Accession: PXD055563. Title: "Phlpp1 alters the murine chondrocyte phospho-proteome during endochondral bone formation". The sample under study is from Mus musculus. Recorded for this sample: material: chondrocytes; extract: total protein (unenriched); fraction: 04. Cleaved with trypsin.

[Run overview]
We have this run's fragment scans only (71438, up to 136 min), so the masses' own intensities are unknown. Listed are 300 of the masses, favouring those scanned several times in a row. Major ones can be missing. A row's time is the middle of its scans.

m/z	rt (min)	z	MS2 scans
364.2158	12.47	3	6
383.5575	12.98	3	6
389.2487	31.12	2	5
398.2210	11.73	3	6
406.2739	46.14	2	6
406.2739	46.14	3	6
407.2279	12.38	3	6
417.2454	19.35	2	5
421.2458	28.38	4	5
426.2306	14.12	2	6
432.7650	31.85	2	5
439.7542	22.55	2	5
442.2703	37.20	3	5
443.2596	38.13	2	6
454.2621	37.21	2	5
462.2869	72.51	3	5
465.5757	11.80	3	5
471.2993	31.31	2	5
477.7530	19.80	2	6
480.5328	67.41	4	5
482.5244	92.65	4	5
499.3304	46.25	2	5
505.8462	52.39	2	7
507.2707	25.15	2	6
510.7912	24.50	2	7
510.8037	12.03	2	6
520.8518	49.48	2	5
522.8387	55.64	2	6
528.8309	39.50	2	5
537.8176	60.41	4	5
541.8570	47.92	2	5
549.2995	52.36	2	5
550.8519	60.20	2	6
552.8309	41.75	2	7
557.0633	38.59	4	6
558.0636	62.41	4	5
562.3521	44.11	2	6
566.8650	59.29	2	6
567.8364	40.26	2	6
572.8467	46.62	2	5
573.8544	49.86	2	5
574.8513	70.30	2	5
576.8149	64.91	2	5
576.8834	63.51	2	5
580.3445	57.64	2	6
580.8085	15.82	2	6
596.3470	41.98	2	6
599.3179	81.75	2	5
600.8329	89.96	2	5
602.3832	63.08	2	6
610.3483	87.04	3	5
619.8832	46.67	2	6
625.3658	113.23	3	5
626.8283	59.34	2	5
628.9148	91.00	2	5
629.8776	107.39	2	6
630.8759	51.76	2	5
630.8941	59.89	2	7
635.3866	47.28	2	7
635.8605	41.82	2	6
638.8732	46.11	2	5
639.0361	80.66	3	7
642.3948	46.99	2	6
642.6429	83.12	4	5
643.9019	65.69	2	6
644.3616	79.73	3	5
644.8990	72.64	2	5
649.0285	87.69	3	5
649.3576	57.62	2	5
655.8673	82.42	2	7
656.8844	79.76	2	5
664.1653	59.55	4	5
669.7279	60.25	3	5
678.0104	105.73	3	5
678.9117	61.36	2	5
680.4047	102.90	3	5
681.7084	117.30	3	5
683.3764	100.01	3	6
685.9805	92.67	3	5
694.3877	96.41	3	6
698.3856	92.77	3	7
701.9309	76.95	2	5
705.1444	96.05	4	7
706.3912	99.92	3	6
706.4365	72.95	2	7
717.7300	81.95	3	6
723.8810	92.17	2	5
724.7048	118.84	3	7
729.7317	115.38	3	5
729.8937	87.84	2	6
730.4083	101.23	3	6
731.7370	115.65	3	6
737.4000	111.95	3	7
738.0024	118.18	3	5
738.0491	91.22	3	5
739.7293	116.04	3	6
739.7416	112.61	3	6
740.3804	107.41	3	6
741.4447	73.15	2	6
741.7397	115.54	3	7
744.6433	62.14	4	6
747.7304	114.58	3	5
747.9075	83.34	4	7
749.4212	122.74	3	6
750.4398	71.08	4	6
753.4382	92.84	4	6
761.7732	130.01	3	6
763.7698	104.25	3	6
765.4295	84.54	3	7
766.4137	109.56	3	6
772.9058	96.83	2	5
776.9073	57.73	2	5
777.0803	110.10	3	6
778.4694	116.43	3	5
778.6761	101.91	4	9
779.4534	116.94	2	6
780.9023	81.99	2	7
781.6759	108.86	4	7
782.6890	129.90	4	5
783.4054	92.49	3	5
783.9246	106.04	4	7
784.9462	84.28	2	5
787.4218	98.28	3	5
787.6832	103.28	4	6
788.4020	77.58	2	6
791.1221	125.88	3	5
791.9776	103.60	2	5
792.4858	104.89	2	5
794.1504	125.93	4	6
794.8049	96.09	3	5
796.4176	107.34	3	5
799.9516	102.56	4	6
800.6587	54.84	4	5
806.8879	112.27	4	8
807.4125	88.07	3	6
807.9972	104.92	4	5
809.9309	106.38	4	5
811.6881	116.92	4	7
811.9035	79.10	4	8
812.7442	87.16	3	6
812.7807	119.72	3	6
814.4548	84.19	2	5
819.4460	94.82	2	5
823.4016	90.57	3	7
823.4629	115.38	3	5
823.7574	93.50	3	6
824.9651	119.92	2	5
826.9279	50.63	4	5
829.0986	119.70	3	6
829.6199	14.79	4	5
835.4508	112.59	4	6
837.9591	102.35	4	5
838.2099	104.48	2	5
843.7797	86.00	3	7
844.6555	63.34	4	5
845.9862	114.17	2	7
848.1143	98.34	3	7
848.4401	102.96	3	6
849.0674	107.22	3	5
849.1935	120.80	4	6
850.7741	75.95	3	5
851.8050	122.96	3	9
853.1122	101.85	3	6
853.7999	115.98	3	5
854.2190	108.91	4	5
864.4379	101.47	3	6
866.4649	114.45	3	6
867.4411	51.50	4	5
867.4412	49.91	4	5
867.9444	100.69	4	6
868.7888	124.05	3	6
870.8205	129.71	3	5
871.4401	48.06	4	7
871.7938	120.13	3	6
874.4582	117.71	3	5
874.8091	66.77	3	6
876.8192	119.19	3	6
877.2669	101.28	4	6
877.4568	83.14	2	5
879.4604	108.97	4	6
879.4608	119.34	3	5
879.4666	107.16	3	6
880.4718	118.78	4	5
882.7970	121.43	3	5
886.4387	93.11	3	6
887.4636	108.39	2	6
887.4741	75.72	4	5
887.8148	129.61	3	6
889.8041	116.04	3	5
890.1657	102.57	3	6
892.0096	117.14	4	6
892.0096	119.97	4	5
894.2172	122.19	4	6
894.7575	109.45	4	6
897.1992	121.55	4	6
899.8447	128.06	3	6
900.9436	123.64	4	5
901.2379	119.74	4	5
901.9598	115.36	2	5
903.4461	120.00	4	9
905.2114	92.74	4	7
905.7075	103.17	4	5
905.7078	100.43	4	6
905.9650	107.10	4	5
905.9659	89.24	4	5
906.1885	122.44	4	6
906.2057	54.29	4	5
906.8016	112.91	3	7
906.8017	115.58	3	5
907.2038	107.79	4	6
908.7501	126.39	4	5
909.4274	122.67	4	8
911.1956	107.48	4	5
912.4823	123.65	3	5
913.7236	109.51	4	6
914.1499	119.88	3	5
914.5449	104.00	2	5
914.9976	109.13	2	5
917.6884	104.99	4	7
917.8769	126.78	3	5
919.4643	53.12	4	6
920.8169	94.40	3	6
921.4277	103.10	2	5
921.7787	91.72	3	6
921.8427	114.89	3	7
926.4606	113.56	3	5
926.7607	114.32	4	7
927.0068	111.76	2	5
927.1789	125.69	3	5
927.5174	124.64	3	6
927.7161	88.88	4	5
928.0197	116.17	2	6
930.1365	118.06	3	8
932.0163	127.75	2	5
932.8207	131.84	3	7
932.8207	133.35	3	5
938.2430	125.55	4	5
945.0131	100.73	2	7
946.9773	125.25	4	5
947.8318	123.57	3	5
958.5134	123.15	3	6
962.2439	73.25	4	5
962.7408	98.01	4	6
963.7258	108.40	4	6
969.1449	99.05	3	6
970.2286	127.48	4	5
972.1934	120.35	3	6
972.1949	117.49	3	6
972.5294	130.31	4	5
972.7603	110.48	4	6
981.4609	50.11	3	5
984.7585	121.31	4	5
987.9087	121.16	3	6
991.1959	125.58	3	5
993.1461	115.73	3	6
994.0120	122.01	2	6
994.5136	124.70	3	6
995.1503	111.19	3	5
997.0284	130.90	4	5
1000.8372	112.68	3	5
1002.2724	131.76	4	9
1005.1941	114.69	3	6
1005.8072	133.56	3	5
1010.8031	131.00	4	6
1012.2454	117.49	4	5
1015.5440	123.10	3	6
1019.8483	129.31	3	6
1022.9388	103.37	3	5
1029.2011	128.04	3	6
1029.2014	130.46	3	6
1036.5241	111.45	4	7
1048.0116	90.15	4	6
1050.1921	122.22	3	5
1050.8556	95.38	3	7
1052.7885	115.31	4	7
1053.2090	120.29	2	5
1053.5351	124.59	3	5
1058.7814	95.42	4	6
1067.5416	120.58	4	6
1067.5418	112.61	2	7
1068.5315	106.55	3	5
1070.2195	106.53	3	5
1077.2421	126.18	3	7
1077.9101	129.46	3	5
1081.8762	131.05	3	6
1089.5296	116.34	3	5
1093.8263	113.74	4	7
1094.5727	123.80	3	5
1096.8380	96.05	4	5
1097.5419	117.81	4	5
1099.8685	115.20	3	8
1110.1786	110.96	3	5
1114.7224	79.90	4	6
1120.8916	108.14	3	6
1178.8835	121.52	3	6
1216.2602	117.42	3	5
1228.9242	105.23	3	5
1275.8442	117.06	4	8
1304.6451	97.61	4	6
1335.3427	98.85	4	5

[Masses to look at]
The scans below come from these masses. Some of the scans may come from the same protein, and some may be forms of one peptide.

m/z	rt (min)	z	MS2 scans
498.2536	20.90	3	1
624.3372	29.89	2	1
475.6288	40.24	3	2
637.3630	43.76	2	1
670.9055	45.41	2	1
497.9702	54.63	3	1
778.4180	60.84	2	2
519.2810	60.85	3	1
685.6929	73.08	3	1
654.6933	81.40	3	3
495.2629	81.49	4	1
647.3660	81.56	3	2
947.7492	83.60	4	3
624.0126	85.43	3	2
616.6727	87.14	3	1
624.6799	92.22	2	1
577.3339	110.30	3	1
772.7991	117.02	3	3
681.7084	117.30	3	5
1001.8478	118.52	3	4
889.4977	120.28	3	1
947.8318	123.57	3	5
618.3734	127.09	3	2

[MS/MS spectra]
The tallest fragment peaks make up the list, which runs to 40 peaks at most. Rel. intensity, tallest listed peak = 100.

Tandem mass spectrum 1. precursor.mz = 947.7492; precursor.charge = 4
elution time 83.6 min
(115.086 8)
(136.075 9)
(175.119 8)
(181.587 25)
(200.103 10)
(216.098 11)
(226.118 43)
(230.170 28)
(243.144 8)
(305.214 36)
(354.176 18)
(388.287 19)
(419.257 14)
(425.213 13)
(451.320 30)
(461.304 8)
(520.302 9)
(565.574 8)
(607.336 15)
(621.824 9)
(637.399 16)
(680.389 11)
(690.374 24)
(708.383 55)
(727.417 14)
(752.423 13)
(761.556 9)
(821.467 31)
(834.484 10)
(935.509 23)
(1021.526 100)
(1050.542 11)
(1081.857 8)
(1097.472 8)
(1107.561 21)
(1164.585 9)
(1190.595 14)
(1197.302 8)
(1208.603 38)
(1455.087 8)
Assigned peaks:
- 451.320: y1 +K[+304.2071]
- 637.399: y2 +W
- 752.423: y3 +D
- 1021.526: y6 +PGD
- 727.417: y7(2+) +K[+304.2071]
- 834.484: y9(2+) +TI
- 419.257: b1 +[+304.2071]-N
- 520.302: b2 +T
- 607.336: b3 +S
- 708.383: b4 +T
- 821.467: b5 +I
- 935.509: b6 +N
- 1050.542: b7 +N[+0.9840]
- 1107.561: b8 +G
- 1208.603: b9 +T
- 690.374: b4-H2O
- 1190.595: b9-H2O
- 680.389: a4
- 200.103: QA internal
- 216.098: QS internal
- 226.118: PQ internal
- 354.176: PQQ internal
- 425.213: PQQA internal
- 305.214: intact tag
Peptide: [+304.2071]-NTSTINN[+0.9840]GTPQQAQSMAATIK[+304.2071]PGDDWK[+304.2071] 98%

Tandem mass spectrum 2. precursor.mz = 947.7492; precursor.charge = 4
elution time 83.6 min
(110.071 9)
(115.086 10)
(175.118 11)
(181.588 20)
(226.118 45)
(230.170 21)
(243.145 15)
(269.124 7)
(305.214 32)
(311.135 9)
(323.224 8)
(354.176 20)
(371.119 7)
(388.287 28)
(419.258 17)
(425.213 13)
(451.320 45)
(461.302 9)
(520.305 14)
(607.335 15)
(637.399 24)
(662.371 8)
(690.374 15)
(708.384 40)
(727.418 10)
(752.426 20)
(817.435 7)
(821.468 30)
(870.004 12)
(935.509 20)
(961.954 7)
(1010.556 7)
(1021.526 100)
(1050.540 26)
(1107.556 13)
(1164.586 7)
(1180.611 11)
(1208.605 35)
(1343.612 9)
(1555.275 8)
Same precursor as scan 1 and at about the same time. The peaks in common include that scan's b7, b8, b9, y1, y2, y3, y6 and y7(2+).
Assigned peaks:
- 451.320: y1 +K[+304.2071]
- 637.399: y2 +W
- 752.426: y3 +D
- 1021.526: y6 +PGD
- 727.418: y7(2+) +K[+304.2071]
- 870.004: y10(2+) +ATI
- 419.258: b1 +[+304.2071]-N
- 520.305: b2 +T
- 607.335: b3 +S
- 708.384: b4 +T
- 821.468: b5 +I
- 935.509: b6 +N
- 1050.540: b7 +N[+0.9840]
- 1107.556: b8 +G
- 1208.605: b9 +T
- 690.374: b4-H2O
- 1180.611: a9
- 226.118: PQ internal
- 354.176: PQQ internal
- 425.213: PQQA internal
- 305.214: intact tag
Peptide: [+304.2071]-NTSTINN[+0.9840]GTPQQAQSMAATIK[+304.2071]PGDDWK[+304.2071] 98%

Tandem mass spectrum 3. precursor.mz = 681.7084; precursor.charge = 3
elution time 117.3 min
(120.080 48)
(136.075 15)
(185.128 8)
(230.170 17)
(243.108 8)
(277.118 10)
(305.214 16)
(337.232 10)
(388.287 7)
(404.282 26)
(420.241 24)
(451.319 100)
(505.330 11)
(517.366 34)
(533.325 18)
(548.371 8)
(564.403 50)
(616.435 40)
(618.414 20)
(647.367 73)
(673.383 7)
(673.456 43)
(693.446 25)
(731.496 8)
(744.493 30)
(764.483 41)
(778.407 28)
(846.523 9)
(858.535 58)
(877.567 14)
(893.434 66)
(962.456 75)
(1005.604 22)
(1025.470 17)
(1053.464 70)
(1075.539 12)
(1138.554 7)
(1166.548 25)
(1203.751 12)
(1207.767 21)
Assigned peaks:
- 451.319: y1 +K[+304.2071]
- 564.403: y2 +I
- 693.446: y3 +E
- 764.483: y4 +A
- 877.567: y5 +I
- 420.241: b1 +[+304.2071]-D
- 533.325: b2 +L
- 647.367: b3 +N
- 778.407: b4 +M
- 893.434: b5 +D
- 1053.464: b6 +C[+57.0215]
- 1166.548: b7 +I
- 505.330: a2
- 1025.470: a6
- 1138.554: a7
- 185.128: IA internal
- 305.214: intact tag
Peptide: [+304.2071]-DLNMDC[+57.0215]IIAEIK[+304.2071] 99%

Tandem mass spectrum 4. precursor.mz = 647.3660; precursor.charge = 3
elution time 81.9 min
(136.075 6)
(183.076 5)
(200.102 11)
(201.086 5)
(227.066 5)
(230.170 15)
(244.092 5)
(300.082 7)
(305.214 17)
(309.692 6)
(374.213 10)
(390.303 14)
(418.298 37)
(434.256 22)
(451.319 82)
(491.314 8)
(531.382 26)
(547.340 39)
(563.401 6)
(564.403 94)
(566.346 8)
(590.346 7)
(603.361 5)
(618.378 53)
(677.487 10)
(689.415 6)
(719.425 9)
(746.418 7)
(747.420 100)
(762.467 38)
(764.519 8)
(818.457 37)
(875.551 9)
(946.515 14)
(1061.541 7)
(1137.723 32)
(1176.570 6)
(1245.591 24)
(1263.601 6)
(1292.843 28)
Assigned peaks:
- 451.319: y1 +K[+304.2071]
- 564.403: y2 +L
- 677.487: y3 +I
- 764.519: y4 +S
- 434.256: b1 +[+304.2071]-E
- 547.340: b2 +L
- 618.378: b3 +A
- 747.420: b4 +E
- 818.457: b5 +A
- 946.515: b6 +Q
- 1061.541: b7 +D
- 1176.570: b8 +D
- 1263.601: b9 +S
- 1245.591: b9-H2O
- 719.425: a4
- 183.076: AE-H2O internal
- 200.102: AQ internal
- 201.086: AE internal
- 244.092: QD internal
- 305.214: intact tag
Peptide: [+304.2071]-ELAEAQDDSILK[+304.2071] 99%

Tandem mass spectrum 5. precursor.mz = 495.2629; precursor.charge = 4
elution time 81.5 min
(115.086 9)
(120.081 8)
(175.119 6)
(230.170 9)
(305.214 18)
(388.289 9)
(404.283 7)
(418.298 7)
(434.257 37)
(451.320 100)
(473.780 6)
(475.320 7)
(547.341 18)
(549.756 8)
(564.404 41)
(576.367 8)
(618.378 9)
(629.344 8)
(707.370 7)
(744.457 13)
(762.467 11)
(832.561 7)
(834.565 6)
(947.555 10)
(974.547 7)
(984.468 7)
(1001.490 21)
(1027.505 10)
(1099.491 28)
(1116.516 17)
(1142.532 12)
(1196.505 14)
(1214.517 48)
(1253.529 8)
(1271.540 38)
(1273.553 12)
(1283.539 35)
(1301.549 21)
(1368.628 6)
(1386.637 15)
Relative to scan 4, the neutral mass is about 37.95 Da heavier. The peaks in common include that scan's b1, b2, b3, y1 and y2. Moved by the same mass: scan 4's b6 to 984.468, b7 to 1099.491, b8 to 1214.517, b9 to 1301.549.
Assigned peaks:
- 451.320: y1 +K[+304.2071]
- 564.404: y2 +L
- 434.257: b1 +[+304.2071]-E
- 547.341: b2 +L
- 618.378: b3 +A
- 984.468: b6 +E[+37.9469]AQ
- 1099.491: b7 +D
- 1214.517: b8 +D
- 1301.549: b9 +S
- 1196.505: b8-H2O
- 1283.539: b9-H2O
- 1273.553: a9
- 305.214: intact tag
Peptide: [+304.2071]-ELAEAQDDSILK[+304.2071], carrying a calcium ion in place of two protons (+37.947 Da) at an undetermined site 90%

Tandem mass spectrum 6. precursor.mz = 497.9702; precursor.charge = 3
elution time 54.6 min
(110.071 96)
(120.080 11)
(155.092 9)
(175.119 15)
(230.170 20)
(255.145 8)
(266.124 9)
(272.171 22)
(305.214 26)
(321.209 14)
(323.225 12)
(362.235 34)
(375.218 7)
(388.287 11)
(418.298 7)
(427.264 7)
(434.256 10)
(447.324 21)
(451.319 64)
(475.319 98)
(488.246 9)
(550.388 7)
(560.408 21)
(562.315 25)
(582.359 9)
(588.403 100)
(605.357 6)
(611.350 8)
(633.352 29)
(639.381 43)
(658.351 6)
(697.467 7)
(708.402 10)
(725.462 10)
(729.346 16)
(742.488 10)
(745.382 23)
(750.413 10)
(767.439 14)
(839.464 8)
Assigned peaks:
- 451.319: y1 +K[+304.2071]
- 582.359: y2 +M
- 639.381: y3 +G
- 767.439: y4 +Q
- 362.235: b1 +[+304.2071]-G
- 475.319: b2 +L
- 588.403: b3 +I
- 725.462: b4 +H
- 427.264: b5(2+) +Q
- 750.413: y4-NH3
- 447.324: a2
- 560.408: a3
- 697.467: a4
- 266.124: HQ internal
- 110.071: imm. H
- 305.214: intact tag
Peptide: [+304.2071]-GLIHQGMK[+304.2071] 99%

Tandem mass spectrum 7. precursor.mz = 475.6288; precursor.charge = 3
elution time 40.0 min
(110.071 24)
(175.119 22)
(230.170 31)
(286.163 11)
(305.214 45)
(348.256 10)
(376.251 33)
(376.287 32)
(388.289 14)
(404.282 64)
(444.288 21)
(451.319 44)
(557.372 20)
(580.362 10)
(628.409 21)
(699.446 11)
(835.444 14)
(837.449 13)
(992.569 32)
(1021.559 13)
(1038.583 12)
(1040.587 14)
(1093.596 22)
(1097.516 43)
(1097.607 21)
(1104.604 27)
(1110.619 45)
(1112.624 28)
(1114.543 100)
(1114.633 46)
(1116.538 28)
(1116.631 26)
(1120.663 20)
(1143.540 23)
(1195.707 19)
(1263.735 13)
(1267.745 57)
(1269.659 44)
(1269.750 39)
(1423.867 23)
Assigned peaks:
- 451.319: y1 +K[+304.2071]
- 580.362: y2 +E
- 557.372: b2-NH3
- 628.409: b3-NH3
- 699.446: b4-NH3
- 305.214: intact tag
Peptide: [+304.2071]-RIAAEEK[+304.2071] 85%; [+304.2071]-RLAAEEK[+304.2071] 5%
Leucine and isoleucine cannot be told apart here.

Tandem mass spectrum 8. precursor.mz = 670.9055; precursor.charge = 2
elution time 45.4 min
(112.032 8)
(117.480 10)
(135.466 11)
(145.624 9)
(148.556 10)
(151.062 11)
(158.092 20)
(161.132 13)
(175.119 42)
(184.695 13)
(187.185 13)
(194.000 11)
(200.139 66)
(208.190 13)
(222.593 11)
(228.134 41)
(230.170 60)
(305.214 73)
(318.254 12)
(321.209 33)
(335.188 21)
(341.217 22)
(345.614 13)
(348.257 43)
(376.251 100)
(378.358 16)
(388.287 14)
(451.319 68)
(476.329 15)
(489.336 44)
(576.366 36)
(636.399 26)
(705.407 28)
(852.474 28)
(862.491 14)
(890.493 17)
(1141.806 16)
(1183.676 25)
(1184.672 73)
Assigned peaks: no ion series assigned
Peptide: not identified

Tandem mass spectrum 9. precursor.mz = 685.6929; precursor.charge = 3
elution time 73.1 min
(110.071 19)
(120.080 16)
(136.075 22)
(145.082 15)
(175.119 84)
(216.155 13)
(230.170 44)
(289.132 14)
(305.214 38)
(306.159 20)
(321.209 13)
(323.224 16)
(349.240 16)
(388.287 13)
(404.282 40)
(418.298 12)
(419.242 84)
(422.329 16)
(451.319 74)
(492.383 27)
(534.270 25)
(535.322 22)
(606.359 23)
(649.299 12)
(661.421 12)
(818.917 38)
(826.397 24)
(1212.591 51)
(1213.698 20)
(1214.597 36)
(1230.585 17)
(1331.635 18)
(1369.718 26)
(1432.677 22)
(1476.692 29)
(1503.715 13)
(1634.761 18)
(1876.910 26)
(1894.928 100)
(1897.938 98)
Assigned peaks:
- 175.119: y1 +R
- 306.159: y2 +M
- 419.242: y3 +I
- 534.270: y4 +D
- 649.299: y5 +D
- 826.397: y15(2+)
- 404.282: b1 +[+304.2071]-V
- 535.322: b2 +M
- 606.359: b3 +A
- 818.917: b13(2+)
- 289.132: y2-NH3
- 1230.585: y11-NH3
- 1331.635: y12-NH3
- 1432.677: y13-NH3
- 1503.715: y14-NH3
- 1634.761: y15-NH3
- 305.214: intact tag
Peptide: [+304.2071]-VMATTGGTNLRDDIMR 99%

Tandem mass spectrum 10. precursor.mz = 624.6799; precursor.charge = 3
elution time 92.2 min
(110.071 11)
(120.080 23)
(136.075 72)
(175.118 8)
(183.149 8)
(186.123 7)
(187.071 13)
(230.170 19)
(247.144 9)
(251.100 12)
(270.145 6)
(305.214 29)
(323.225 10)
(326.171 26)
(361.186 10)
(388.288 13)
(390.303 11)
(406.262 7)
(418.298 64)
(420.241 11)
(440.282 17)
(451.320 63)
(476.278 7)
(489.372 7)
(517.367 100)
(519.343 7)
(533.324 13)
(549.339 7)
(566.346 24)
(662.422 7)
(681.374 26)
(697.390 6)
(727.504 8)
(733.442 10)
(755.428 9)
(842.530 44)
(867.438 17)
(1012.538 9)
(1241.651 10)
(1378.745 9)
Assigned peaks:
- 451.320: y1 +K[+304.2071]
- 566.346: y2 +D
- 681.374: y3 +D
- 867.438: y5 +GE
- 418.298: b1 +[+304.2071]-L
- 517.367: b2 +V
- 727.504: b4 +PL
- 842.530: b5 +D
- 390.303: a1
- 489.372: a2
- 187.071: GE internal
- 326.171: PLD internal
- 136.075: imm. Y
- 305.214: intact tag
Peptide: [+304.2071]-LVPLDYGEDDK[+304.2071] 99%

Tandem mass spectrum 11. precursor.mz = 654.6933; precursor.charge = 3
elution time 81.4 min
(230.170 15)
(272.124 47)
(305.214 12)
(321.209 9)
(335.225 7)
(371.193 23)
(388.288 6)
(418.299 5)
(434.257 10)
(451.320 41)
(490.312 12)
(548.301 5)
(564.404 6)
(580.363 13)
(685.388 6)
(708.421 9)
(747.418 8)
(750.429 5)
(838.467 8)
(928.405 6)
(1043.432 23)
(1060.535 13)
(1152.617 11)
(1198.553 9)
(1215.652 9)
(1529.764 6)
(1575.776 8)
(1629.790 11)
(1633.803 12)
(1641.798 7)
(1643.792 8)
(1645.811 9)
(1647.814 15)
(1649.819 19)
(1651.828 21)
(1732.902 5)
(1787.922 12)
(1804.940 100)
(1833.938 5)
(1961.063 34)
Assigned peaks:
- 451.320: y1 +K[+304.2071]
- 564.404: y2 +L
- 1215.652: y8
- 434.257: b1 +[+304.2071]-E
- 747.418: b4 +LAE
- 1198.553: b8
- 305.214: intact tag
Peptide: [+304.2071]-ELAEAQDDSILK[+304.2071] plus a sodium ion in place of a proton (+21.982 Da), site not determined 40%

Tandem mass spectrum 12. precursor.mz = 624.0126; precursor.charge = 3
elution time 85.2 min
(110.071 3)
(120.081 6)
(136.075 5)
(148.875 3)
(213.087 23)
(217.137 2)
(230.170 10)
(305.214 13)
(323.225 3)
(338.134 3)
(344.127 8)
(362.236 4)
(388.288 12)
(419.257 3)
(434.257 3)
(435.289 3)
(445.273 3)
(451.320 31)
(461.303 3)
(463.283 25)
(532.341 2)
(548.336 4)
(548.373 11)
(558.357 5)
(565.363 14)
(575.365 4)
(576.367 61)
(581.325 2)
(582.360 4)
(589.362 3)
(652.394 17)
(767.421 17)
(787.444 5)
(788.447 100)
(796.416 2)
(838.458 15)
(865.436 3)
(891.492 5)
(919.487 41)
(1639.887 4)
Assigned peaks:
- 451.320: y1 +K[+304.2071]
- 565.363: y2 +N
- 652.394: y3 +S
- 767.421: y4 +D
- 838.458: y5 +A
- 362.236: b1 +[+304.2071]-G
- 463.283: b2 +T
- 576.367: b3 +I
- 788.447: b5 +PD
- 919.487: b6 +M
- 548.336: y2-NH3
- 445.273: b2-H2O
- 558.357: b3-H2O
- 435.289: a2
- 548.373: a3
- 891.492: a6
- 213.087: PD internal
- 344.127: PDM internal
- 305.214: intact tag
Peptide: [+304.2071]-GTIPDMIADSNK[+304.2071] 99%

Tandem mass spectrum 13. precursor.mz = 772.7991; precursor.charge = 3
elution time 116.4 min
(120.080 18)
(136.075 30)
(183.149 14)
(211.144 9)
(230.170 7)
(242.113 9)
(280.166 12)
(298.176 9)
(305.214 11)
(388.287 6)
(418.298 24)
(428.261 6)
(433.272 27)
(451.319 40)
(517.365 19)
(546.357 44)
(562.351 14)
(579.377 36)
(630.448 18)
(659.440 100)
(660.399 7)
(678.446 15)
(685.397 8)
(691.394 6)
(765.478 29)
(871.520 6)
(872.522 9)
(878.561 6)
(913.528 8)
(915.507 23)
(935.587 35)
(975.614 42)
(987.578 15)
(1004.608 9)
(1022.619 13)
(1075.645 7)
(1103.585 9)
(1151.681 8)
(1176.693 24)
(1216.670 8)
Assigned peaks:
- 451.319: y1 +K[+304.2071]
- 579.377: y2 +Q
- 678.446: y3 +V
- 765.478: y4 +S
- 878.561: y5 +L
- 975.614: y6 +P
- 433.272: b1 +[+304.2071]-Q
- 546.357: b2 +I
- 659.440: b3 +L
- 935.587: b5 +LY
- 1022.619: b6 +S
- 562.351: y2-NH3
- 1004.608: b6-H2O
- 1075.645: b7-H2O
- 1176.693: b8-H2O
- 183.149: PL-CO internal
- 211.144: PL internal
- 280.166: PLS-H2O internal
- 298.176: PLS internal
- 120.080: imm. F
- 136.075: imm. Y
- 305.214: intact tag
Peptide: [+304.2071]-QILLYSATFPLSVQK[+304.2071] 99%

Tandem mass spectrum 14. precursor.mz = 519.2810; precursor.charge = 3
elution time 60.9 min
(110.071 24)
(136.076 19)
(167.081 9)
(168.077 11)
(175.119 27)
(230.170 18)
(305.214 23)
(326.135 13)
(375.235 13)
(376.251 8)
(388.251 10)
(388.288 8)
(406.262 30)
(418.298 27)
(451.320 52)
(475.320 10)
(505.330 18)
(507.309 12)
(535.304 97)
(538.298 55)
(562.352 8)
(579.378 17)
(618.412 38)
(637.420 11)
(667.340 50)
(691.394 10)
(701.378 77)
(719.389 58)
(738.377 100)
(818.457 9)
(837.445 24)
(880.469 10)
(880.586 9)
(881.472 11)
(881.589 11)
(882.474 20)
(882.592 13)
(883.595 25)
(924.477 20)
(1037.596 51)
Assigned peaks:
- 175.119: y1 +R
- 375.235: y3 +TV
- 538.298: y4 +Y
- 667.340: y5 +E
- 738.377: y6 +A
- 837.445: y7 +V
- 924.477: y8 +S
- 406.262: b1 +[+304.2071]-T
- 535.304: b2 +E
- 719.389: b4 +PS
- 818.457: b5 +V
- 701.378: b4-H2O
- 507.309: a2
- 691.394: a4
- 136.076: imm. Y
- 305.214: intact tag
Peptide: [+304.2071]-TEPSVAEYTVR 99%

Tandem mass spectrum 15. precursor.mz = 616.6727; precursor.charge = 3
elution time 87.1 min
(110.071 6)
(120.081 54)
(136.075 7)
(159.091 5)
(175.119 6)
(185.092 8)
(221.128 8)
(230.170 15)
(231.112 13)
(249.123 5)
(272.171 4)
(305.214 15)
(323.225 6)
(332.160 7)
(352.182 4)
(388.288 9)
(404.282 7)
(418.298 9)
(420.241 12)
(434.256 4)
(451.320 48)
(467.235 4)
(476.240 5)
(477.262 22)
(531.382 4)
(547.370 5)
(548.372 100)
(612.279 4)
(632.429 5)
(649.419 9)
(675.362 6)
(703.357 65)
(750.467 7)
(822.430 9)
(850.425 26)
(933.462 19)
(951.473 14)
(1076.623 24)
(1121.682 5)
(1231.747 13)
Assigned peaks:
- 451.320: y1 +K[+304.2071]
- 548.372: y2 +P
- 649.419: y3 +T
- 750.467: y4 +T
- 420.241: b1 +[+304.2071]-D
- 477.262: b2 +G
- 703.357: b4 +PE
- 850.425: b5 +F
- 951.473: b6 +T
- 933.462: b6-H2O
- 675.362: a4
- 822.430: a5
- 221.128: FT-CO internal
- 231.112: FT-H2O internal
- 249.123: FT internal
- 120.081: imm. F
- 305.214: intact tag
Peptide: [+304.2071]-DGPEFTFTTPK[+304.2071] 99%

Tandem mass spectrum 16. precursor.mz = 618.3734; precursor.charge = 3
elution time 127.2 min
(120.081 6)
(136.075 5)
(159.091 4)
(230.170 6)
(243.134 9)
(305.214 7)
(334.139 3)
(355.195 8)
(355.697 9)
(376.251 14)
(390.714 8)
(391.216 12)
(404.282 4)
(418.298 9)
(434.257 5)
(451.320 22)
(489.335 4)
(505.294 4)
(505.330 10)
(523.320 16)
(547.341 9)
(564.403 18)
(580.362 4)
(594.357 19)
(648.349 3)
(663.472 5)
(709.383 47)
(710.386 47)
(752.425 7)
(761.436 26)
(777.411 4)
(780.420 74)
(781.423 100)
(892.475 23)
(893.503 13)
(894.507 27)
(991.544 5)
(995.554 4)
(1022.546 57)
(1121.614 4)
Assigned peaks:
- 451.320: y1 +K[+304.2071]
- 564.403: y2 +L
- 663.472: y3 +V
- 418.298: b1 +[+304.2071]-L
- 761.436: b4 +IDD
- 892.475: b5 +M
- 991.544: b6 +V
- 305.214: intact tag
Peptide: [+304.2071]-LIDDMVAQVLK[+304.2071] 99%

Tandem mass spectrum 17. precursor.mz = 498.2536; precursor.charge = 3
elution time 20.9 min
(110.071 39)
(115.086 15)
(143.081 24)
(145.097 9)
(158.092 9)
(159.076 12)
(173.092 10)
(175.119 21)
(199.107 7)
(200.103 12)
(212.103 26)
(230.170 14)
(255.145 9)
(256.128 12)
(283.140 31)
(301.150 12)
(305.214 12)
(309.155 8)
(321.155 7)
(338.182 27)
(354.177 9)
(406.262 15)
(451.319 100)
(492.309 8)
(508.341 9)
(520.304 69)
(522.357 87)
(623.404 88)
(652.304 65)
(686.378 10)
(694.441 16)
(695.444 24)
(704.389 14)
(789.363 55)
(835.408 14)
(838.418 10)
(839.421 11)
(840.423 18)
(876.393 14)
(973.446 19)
Assigned peaks:
- 175.119: y1 +R
- 338.182: y2 +Y
- 652.304: y5 +GQE
- 789.363: y6 +H
- 876.393: y7 +S
- 973.446: y8 +P
- 406.262: b1 +[+304.2071]-T
- 520.304: b2 +N
- 704.389: b4 +PS
- 158.092: y1-NH3
- 321.155: y2-NH3
- 686.378: b4-H2O
- 492.309: a2
- 110.071: imm. H
- 305.214: intact tag
Peptide: [+304.2071]-TNPSHGQEYR 99%

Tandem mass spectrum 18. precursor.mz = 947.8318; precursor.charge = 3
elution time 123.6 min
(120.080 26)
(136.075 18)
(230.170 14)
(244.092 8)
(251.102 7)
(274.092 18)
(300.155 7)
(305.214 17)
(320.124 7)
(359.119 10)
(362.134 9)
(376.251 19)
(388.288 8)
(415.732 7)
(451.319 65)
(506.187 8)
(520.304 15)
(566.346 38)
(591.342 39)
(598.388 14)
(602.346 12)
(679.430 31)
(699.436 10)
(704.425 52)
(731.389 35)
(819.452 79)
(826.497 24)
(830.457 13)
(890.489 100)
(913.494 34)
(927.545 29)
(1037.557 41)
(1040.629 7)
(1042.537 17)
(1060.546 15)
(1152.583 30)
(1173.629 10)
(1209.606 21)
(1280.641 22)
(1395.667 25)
Assigned peaks:
- 451.319: y1 +K[+304.2071]
- 566.346: y2 +D
- 679.430: y3 +L
- 826.497: y4 +F
- 927.545: y5 +T
- 1040.629: y6 +I
- 520.304: b2 +[+304.2071]-SQ
- 591.342: b3 +A
- 704.425: b4 +L
- 819.452: b5 +D
- 890.489: b6 +A
- 1037.557: b7 +F
- 1152.583: b8 +D
- 1209.606: b9 +G
- 1280.641: b10 +A
- 1395.667: b11 +D
- 244.092: DGA internal
- 300.155: ALD internal
- 320.124: FDG internal
- 359.119: DGAD internal
- 120.080: imm. F
- 136.075: imm. Y
- 305.214: intact tag
Peptide: [+304.2071]-SQALDAFDGADYTAAITFLDK[+304.2071] 99%

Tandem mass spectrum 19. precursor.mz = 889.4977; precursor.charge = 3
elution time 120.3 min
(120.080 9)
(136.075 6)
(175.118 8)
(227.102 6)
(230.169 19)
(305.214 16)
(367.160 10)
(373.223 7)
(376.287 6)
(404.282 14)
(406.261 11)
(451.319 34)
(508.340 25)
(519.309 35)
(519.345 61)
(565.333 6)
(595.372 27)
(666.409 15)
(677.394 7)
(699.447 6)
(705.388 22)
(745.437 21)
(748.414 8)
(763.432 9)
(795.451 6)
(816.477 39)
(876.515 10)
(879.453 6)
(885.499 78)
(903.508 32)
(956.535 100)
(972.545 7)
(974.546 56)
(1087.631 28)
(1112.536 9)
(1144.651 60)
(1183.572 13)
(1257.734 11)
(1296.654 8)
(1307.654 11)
Assigned peaks:
- 451.319: y1 +K[+304.2071]
- 508.340: y2 +G
- 595.372: y3 +S
- 666.409: y4 +A
- 795.451: y5 +E
- 1112.536: y8 +DSD
- 1183.572: y9 +A
- 1296.654: y10 +L
- 406.261: b1 +[+304.2071]-T
- 519.345: b2 +I
- 745.437: b4 +PE
- 816.477: b5 +A
- 903.508: b6 +S
- 974.546: b7 +A
- 1087.631: b8 +L
- 1144.651: b9 +G
- 1257.734: b10 +L
- 885.499: b6-H2O
- 956.535: b7-H2O
- 227.102: PE internal
- 305.214: intact tag
Peptide: [+304.2071]-TIPEASALGLILADSDEASGK[+304.2071] 99%

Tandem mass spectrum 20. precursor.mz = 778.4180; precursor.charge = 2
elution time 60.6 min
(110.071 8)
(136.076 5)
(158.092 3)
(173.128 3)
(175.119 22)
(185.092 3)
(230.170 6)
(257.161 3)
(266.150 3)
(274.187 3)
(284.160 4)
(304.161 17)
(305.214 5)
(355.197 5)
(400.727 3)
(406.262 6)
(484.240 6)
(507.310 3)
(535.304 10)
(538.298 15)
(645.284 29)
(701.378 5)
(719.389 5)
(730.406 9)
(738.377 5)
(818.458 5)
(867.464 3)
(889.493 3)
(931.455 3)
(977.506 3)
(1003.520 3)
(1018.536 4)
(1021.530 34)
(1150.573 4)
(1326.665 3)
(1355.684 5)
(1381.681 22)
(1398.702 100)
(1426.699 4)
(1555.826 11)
The same neutral mass as scan 14, in a different charge state and at about the same time. The peaks in common include that scan's b1, b2, b4, b5, y1, y4 and y6.
Assigned peaks:
- 175.119: y1 +R
- 274.187: y2 +V
- 538.298: y4 +YT
- 738.377: y6 +AE
- 1021.530: y9 +PSV
- 1150.573: y10 +E
- 406.262: b1 +[+304.2071]-T
- 535.304: b2 +E
- 719.389: b4 +PS
- 818.458: b5 +V
- 889.493: b6 +A
- 1018.536: b7 +E
- 158.092: y1-NH3
- 257.161: y2-NH3
- 1003.520: y9-H2O
- 701.378: b4-H2O
- 507.310: a2
- 1555.826: precursor
- 266.150: PSV-H2O internal
- 284.160: PSV internal
- 355.197: PSVA internal
- 484.240: PSVAE internal
- 136.076: imm. Y
- 305.214: intact tag
Peptide: [+304.2071]-TEPSVAEYTVR 99%

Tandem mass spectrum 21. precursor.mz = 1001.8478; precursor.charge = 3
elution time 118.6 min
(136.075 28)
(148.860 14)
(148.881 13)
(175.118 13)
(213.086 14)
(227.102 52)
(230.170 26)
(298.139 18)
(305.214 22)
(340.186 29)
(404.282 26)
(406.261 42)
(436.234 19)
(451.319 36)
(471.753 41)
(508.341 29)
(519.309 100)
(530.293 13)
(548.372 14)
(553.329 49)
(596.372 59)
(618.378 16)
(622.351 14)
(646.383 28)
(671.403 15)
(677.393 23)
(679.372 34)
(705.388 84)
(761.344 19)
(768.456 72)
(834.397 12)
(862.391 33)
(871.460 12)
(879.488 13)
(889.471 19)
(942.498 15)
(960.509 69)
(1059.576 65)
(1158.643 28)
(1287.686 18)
Assigned peaks:
- 451.319: y1 +K[+304.2071]
- 508.341: y2 +G
- 671.403: y3 +Y
- 768.456: y4 +P
- 1059.576: y6 +YQ
- 530.293: y6(2+)
- 622.351: y8(2+) +IA
- 406.261: b1 +[+304.2071]-T
- 553.329: b2 +F
- 761.344: b4 +C[+47.9847]G
- 862.391: b5 +T
- 879.488: y5-NH3
- 834.397: a5
- 298.139: APE internal
- 340.186: PEI internal
- 136.075: imm. Y
- 305.214: intact tag
Peptide: [+304.2071]-TFC[+47.9847]GTPDYIAPEIIAYQPYGK[+304.2071] 85%

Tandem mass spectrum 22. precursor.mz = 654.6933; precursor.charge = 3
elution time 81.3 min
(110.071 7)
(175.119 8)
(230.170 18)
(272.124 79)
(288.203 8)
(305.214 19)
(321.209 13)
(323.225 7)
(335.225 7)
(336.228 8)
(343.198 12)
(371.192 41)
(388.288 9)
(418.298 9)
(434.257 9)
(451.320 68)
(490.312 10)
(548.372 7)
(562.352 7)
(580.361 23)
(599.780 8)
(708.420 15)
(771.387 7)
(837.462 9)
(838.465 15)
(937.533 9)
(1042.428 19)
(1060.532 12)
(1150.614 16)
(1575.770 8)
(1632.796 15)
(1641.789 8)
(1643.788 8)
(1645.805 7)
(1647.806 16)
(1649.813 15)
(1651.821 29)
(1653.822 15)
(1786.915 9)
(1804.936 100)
Assigned peaks:
- 451.320: y1 +K[+304.2071]
- 434.257: b1 +[+304.2071]-E
- 305.214: intact tag
Peptide: [+304.2071]-ELAEAQDDSILK[+304.2071] with a sodium ion in place of a proton (+21.982 Da) (unlocalised) 40%

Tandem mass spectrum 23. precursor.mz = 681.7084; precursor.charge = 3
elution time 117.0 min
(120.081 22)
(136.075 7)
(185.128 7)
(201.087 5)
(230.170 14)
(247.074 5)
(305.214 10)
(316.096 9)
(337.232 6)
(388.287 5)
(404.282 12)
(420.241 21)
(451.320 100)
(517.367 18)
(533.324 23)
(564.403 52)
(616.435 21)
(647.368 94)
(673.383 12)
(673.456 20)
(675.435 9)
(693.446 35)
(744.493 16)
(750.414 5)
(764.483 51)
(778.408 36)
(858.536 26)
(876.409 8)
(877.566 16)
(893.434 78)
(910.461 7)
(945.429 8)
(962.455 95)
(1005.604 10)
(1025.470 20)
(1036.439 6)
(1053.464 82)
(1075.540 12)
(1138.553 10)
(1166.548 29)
Same precursor as scan 3 and at about the same time. Recurring here: scan 3's b5, b6, b7, y1, y2, y3, y4 and y5.
Assigned peaks:
- 451.320: y1 +K[+304.2071]
- 564.403: y2 +I
- 693.446: y3 +E
- 764.483: y4 +A
- 877.566: y5 +I
- 420.241: b1 +[+304.2071]-D
- 533.324: b2 +L
- 647.368: b3 +N
- 778.408: b4 +M
- 893.434: b5 +D
- 1053.464: b6 +C[+57.0215]
- 1166.548: b7 +I
- 675.435: y3-H2O
- 876.409: b5-NH3
- 1036.439: b6-NH3
- 750.414: a4
- 1025.470: a6
- 1138.553: a7
- 185.128: IA internal
- 201.087: AE internal
- 247.074: MD internal
- 305.214: intact tag
Peptide: [+304.2071]-DLNMDC[+57.0215]IIAEIK[+304.2071] 99%

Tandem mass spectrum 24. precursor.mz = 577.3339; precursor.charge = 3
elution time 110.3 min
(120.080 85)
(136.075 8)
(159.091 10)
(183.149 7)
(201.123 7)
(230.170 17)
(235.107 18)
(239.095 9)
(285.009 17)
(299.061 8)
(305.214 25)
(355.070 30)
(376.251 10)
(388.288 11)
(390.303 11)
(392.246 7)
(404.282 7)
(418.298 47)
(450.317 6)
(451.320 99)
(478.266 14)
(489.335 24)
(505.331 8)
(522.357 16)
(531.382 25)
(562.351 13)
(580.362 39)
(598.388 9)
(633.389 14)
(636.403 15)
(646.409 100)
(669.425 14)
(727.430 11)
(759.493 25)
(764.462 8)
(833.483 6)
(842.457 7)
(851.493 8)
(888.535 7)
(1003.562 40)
Assigned peaks:
- 451.320: y1 +K[+304.2071]
- 580.362: y2 +E
- 727.430: y3 +F
- 842.457: y4 +D
- 418.298: b1 +[+304.2071]-I
- 531.382: b2 +L
- 646.409: b3 +D
- 759.493: b4 +L
- 888.535: b5 +E
- 1003.562: b6 +D
- 562.351: y2-H2O
- 390.303: a1
- 120.080: imm. F
- 305.214: intact tag
Peptide: [+304.2071]-ILDLEDFEK[+304.2071] 99%

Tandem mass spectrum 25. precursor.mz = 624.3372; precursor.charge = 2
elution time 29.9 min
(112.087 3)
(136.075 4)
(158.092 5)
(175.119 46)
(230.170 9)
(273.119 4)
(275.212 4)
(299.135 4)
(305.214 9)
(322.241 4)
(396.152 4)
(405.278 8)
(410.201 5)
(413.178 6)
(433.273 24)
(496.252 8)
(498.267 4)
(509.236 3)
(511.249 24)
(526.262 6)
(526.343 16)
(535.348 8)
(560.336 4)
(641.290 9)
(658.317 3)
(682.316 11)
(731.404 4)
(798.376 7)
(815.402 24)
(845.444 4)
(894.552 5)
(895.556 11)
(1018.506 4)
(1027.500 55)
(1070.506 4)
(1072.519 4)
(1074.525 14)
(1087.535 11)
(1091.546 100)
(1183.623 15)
Assigned peaks:
- 175.119: y1 +R
- 815.402: y7
- 433.273: b1 +[+304.2071]-Q
- 731.404: b4 +PSN
- 845.444: b5 +N
- 158.092: y1-NH3
- 273.119: y2-NH3
- 798.376: y7-NH3
- 405.278: a1
- 299.135: PSN internal
- 413.178: PSNN internal
- 526.262: PSNNL internal
- 641.290: PSNNLD internal
- 112.087: imm. R-NH3
- 305.214: intact tag
Peptide: [+304.2071]-QPSNNLDR 98%

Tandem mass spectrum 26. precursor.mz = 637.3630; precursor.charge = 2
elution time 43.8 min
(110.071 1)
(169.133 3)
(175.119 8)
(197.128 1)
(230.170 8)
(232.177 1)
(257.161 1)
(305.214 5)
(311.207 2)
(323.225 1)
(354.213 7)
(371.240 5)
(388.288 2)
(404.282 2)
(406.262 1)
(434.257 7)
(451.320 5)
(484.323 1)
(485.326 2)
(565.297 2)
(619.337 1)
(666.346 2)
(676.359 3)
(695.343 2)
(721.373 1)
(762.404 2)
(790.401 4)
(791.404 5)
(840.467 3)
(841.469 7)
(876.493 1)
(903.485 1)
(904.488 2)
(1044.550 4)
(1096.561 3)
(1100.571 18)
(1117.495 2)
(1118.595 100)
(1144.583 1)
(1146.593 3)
Assigned peaks:
- 175.119: y1 +R
- 371.240: y3 +PV
- 484.323: y4 +L
- 840.467: y8
- 434.257: b1 +[+304.2071]-E
- 619.337: b3 +GQ
- 676.359: b4 +G
- 790.401: b5 +N
- 903.485: b6 +L
- 257.161: y2-NH3
- 354.213: y3-NH3
- 406.262: a1
- 762.404: a5
- 305.214: intact tag
Peptide: [+304.2071]-EGQGNLPVR 99%

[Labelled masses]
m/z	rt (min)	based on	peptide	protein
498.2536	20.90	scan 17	[+304.2071]-TNPSHGQEYR	Il6st
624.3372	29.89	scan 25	[+304.2071]-QPSNNLDR	Prkca
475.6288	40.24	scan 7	[+304.2071]-RIAAEEK[+304.2071]	Atp5me (or a close relative)
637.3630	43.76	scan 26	[+304.2071]-EGQGNLPVR	Nae1
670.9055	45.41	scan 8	not assigned	-
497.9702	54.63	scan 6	[+304.2071]-GLIHQGMK[+304.2071]	Prkca (or a close relative)
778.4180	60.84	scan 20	[+304.2071]-TEPSVAEYTVR	Dnajc3
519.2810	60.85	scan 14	[+304.2071]-TEPSVAEYTVR	Dnajc3
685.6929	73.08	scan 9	[+304.2071]-VMATTGGTNLRDDIMR	Ddx6
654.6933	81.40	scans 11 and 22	[+304.2071]-ELAEAQDDSILK[+304.2071] with a sodium ion in place of a proton (+21.982 Da); the site is not settled (only a guess)	Atp5me, if the peptide is right
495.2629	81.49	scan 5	[+304.2071]-ELAEAQDDSILK[+304.2071] with a calcium ion in place of two protons (+37.947 Da); the site is not settled	Atp5me
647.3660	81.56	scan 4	[+304.2071]-ELAEAQDDSILK[+304.2071]	Atp5me
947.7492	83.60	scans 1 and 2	[+304.2071]-NTSTINN[+0.9840]GTPQQAQSMAATIK[+304.2071]PGDDWK[+304.2071]	Ddx6
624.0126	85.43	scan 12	[+304.2071]-GTIPDMIADSNK[+304.2071]	Nae1
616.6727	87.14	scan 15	[+304.2071]-DGPEFTFTTPK[+304.2071]	Il6st
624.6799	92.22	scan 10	[+304.2071]-LVPLDYGEDDK[+304.2071]	Rbm25
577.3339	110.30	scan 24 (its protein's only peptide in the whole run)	[+304.2071]-ILDLEDFEK[+304.2071]	Daam2 (rests on one peptide)
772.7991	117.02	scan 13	[+304.2071]-QILLYSATFPLSVQK[+304.2071]	Ddx6
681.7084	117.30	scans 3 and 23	[+304.2071]-DLNMDC[+57.0215]IIAEIK[+304.2071]	-
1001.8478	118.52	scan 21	[+304.2071]-TFC[+47.9847]GTPDYIAPEIIAYQPYGK[+304.2071]	Prkca (or a close relative)
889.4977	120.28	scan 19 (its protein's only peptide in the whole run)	[+304.2071]-TIPEASALGLILADSDEASGK[+304.2071]	Pan2 (rests on one peptide)
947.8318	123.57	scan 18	[+304.2071]-SQALDAFDGADYTAAITFLDK[+304.2071]	Dnajc3
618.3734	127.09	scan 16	[+304.2071]-LIDDMVAQVLK[+304.2071]	Idh2

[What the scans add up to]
- Scans 1, 2, 9 and 13: 3 peptides of Probable ATP-dependent RNA helicase DDX6 (Ddx6, P54823). These scans cover residues 47-73, 196-211 and 272-286 of its 483 residues.
- Scans 4, 5 and 7: 2 peptides of ATP synthase F(0) complex subunit e, mitochondrial (Atp5me, Q06185). These scans cover residues 42-48 and 60-71 of its 71 residues. 1 of the peptides could also come from a close relative. Scans 11 and 22 may belong here too.
- Scans 6, 21 and 25: 3 peptides of Protein kinase C (Prkca, Q4VA93). These scans cover residues 124-131, 326-333 and 497-517 of its 672 residues. 2 of the peptides could also come from a close relative.
- Scans 12 and 26: 2 peptides of NEDD8-activating enzyme E1 regulatory subunit (Nae1, Q8VBW6). These scans cover residues 318-338 of its 534 residues.
- Scans 14, 18 and 20: 2 peptides of DnaJ homolog subfamily C member 3 (Dnajc3, Q91YW3). These scans cover residues 159-179 and 297-307 of its 504 residues.
- Scans 15 and 17: 2 peptides of Interleukin-6 receptor subunit beta (Il6st, Q00560). These scans cover residues 334-343 and 600-610 of its 917 residues.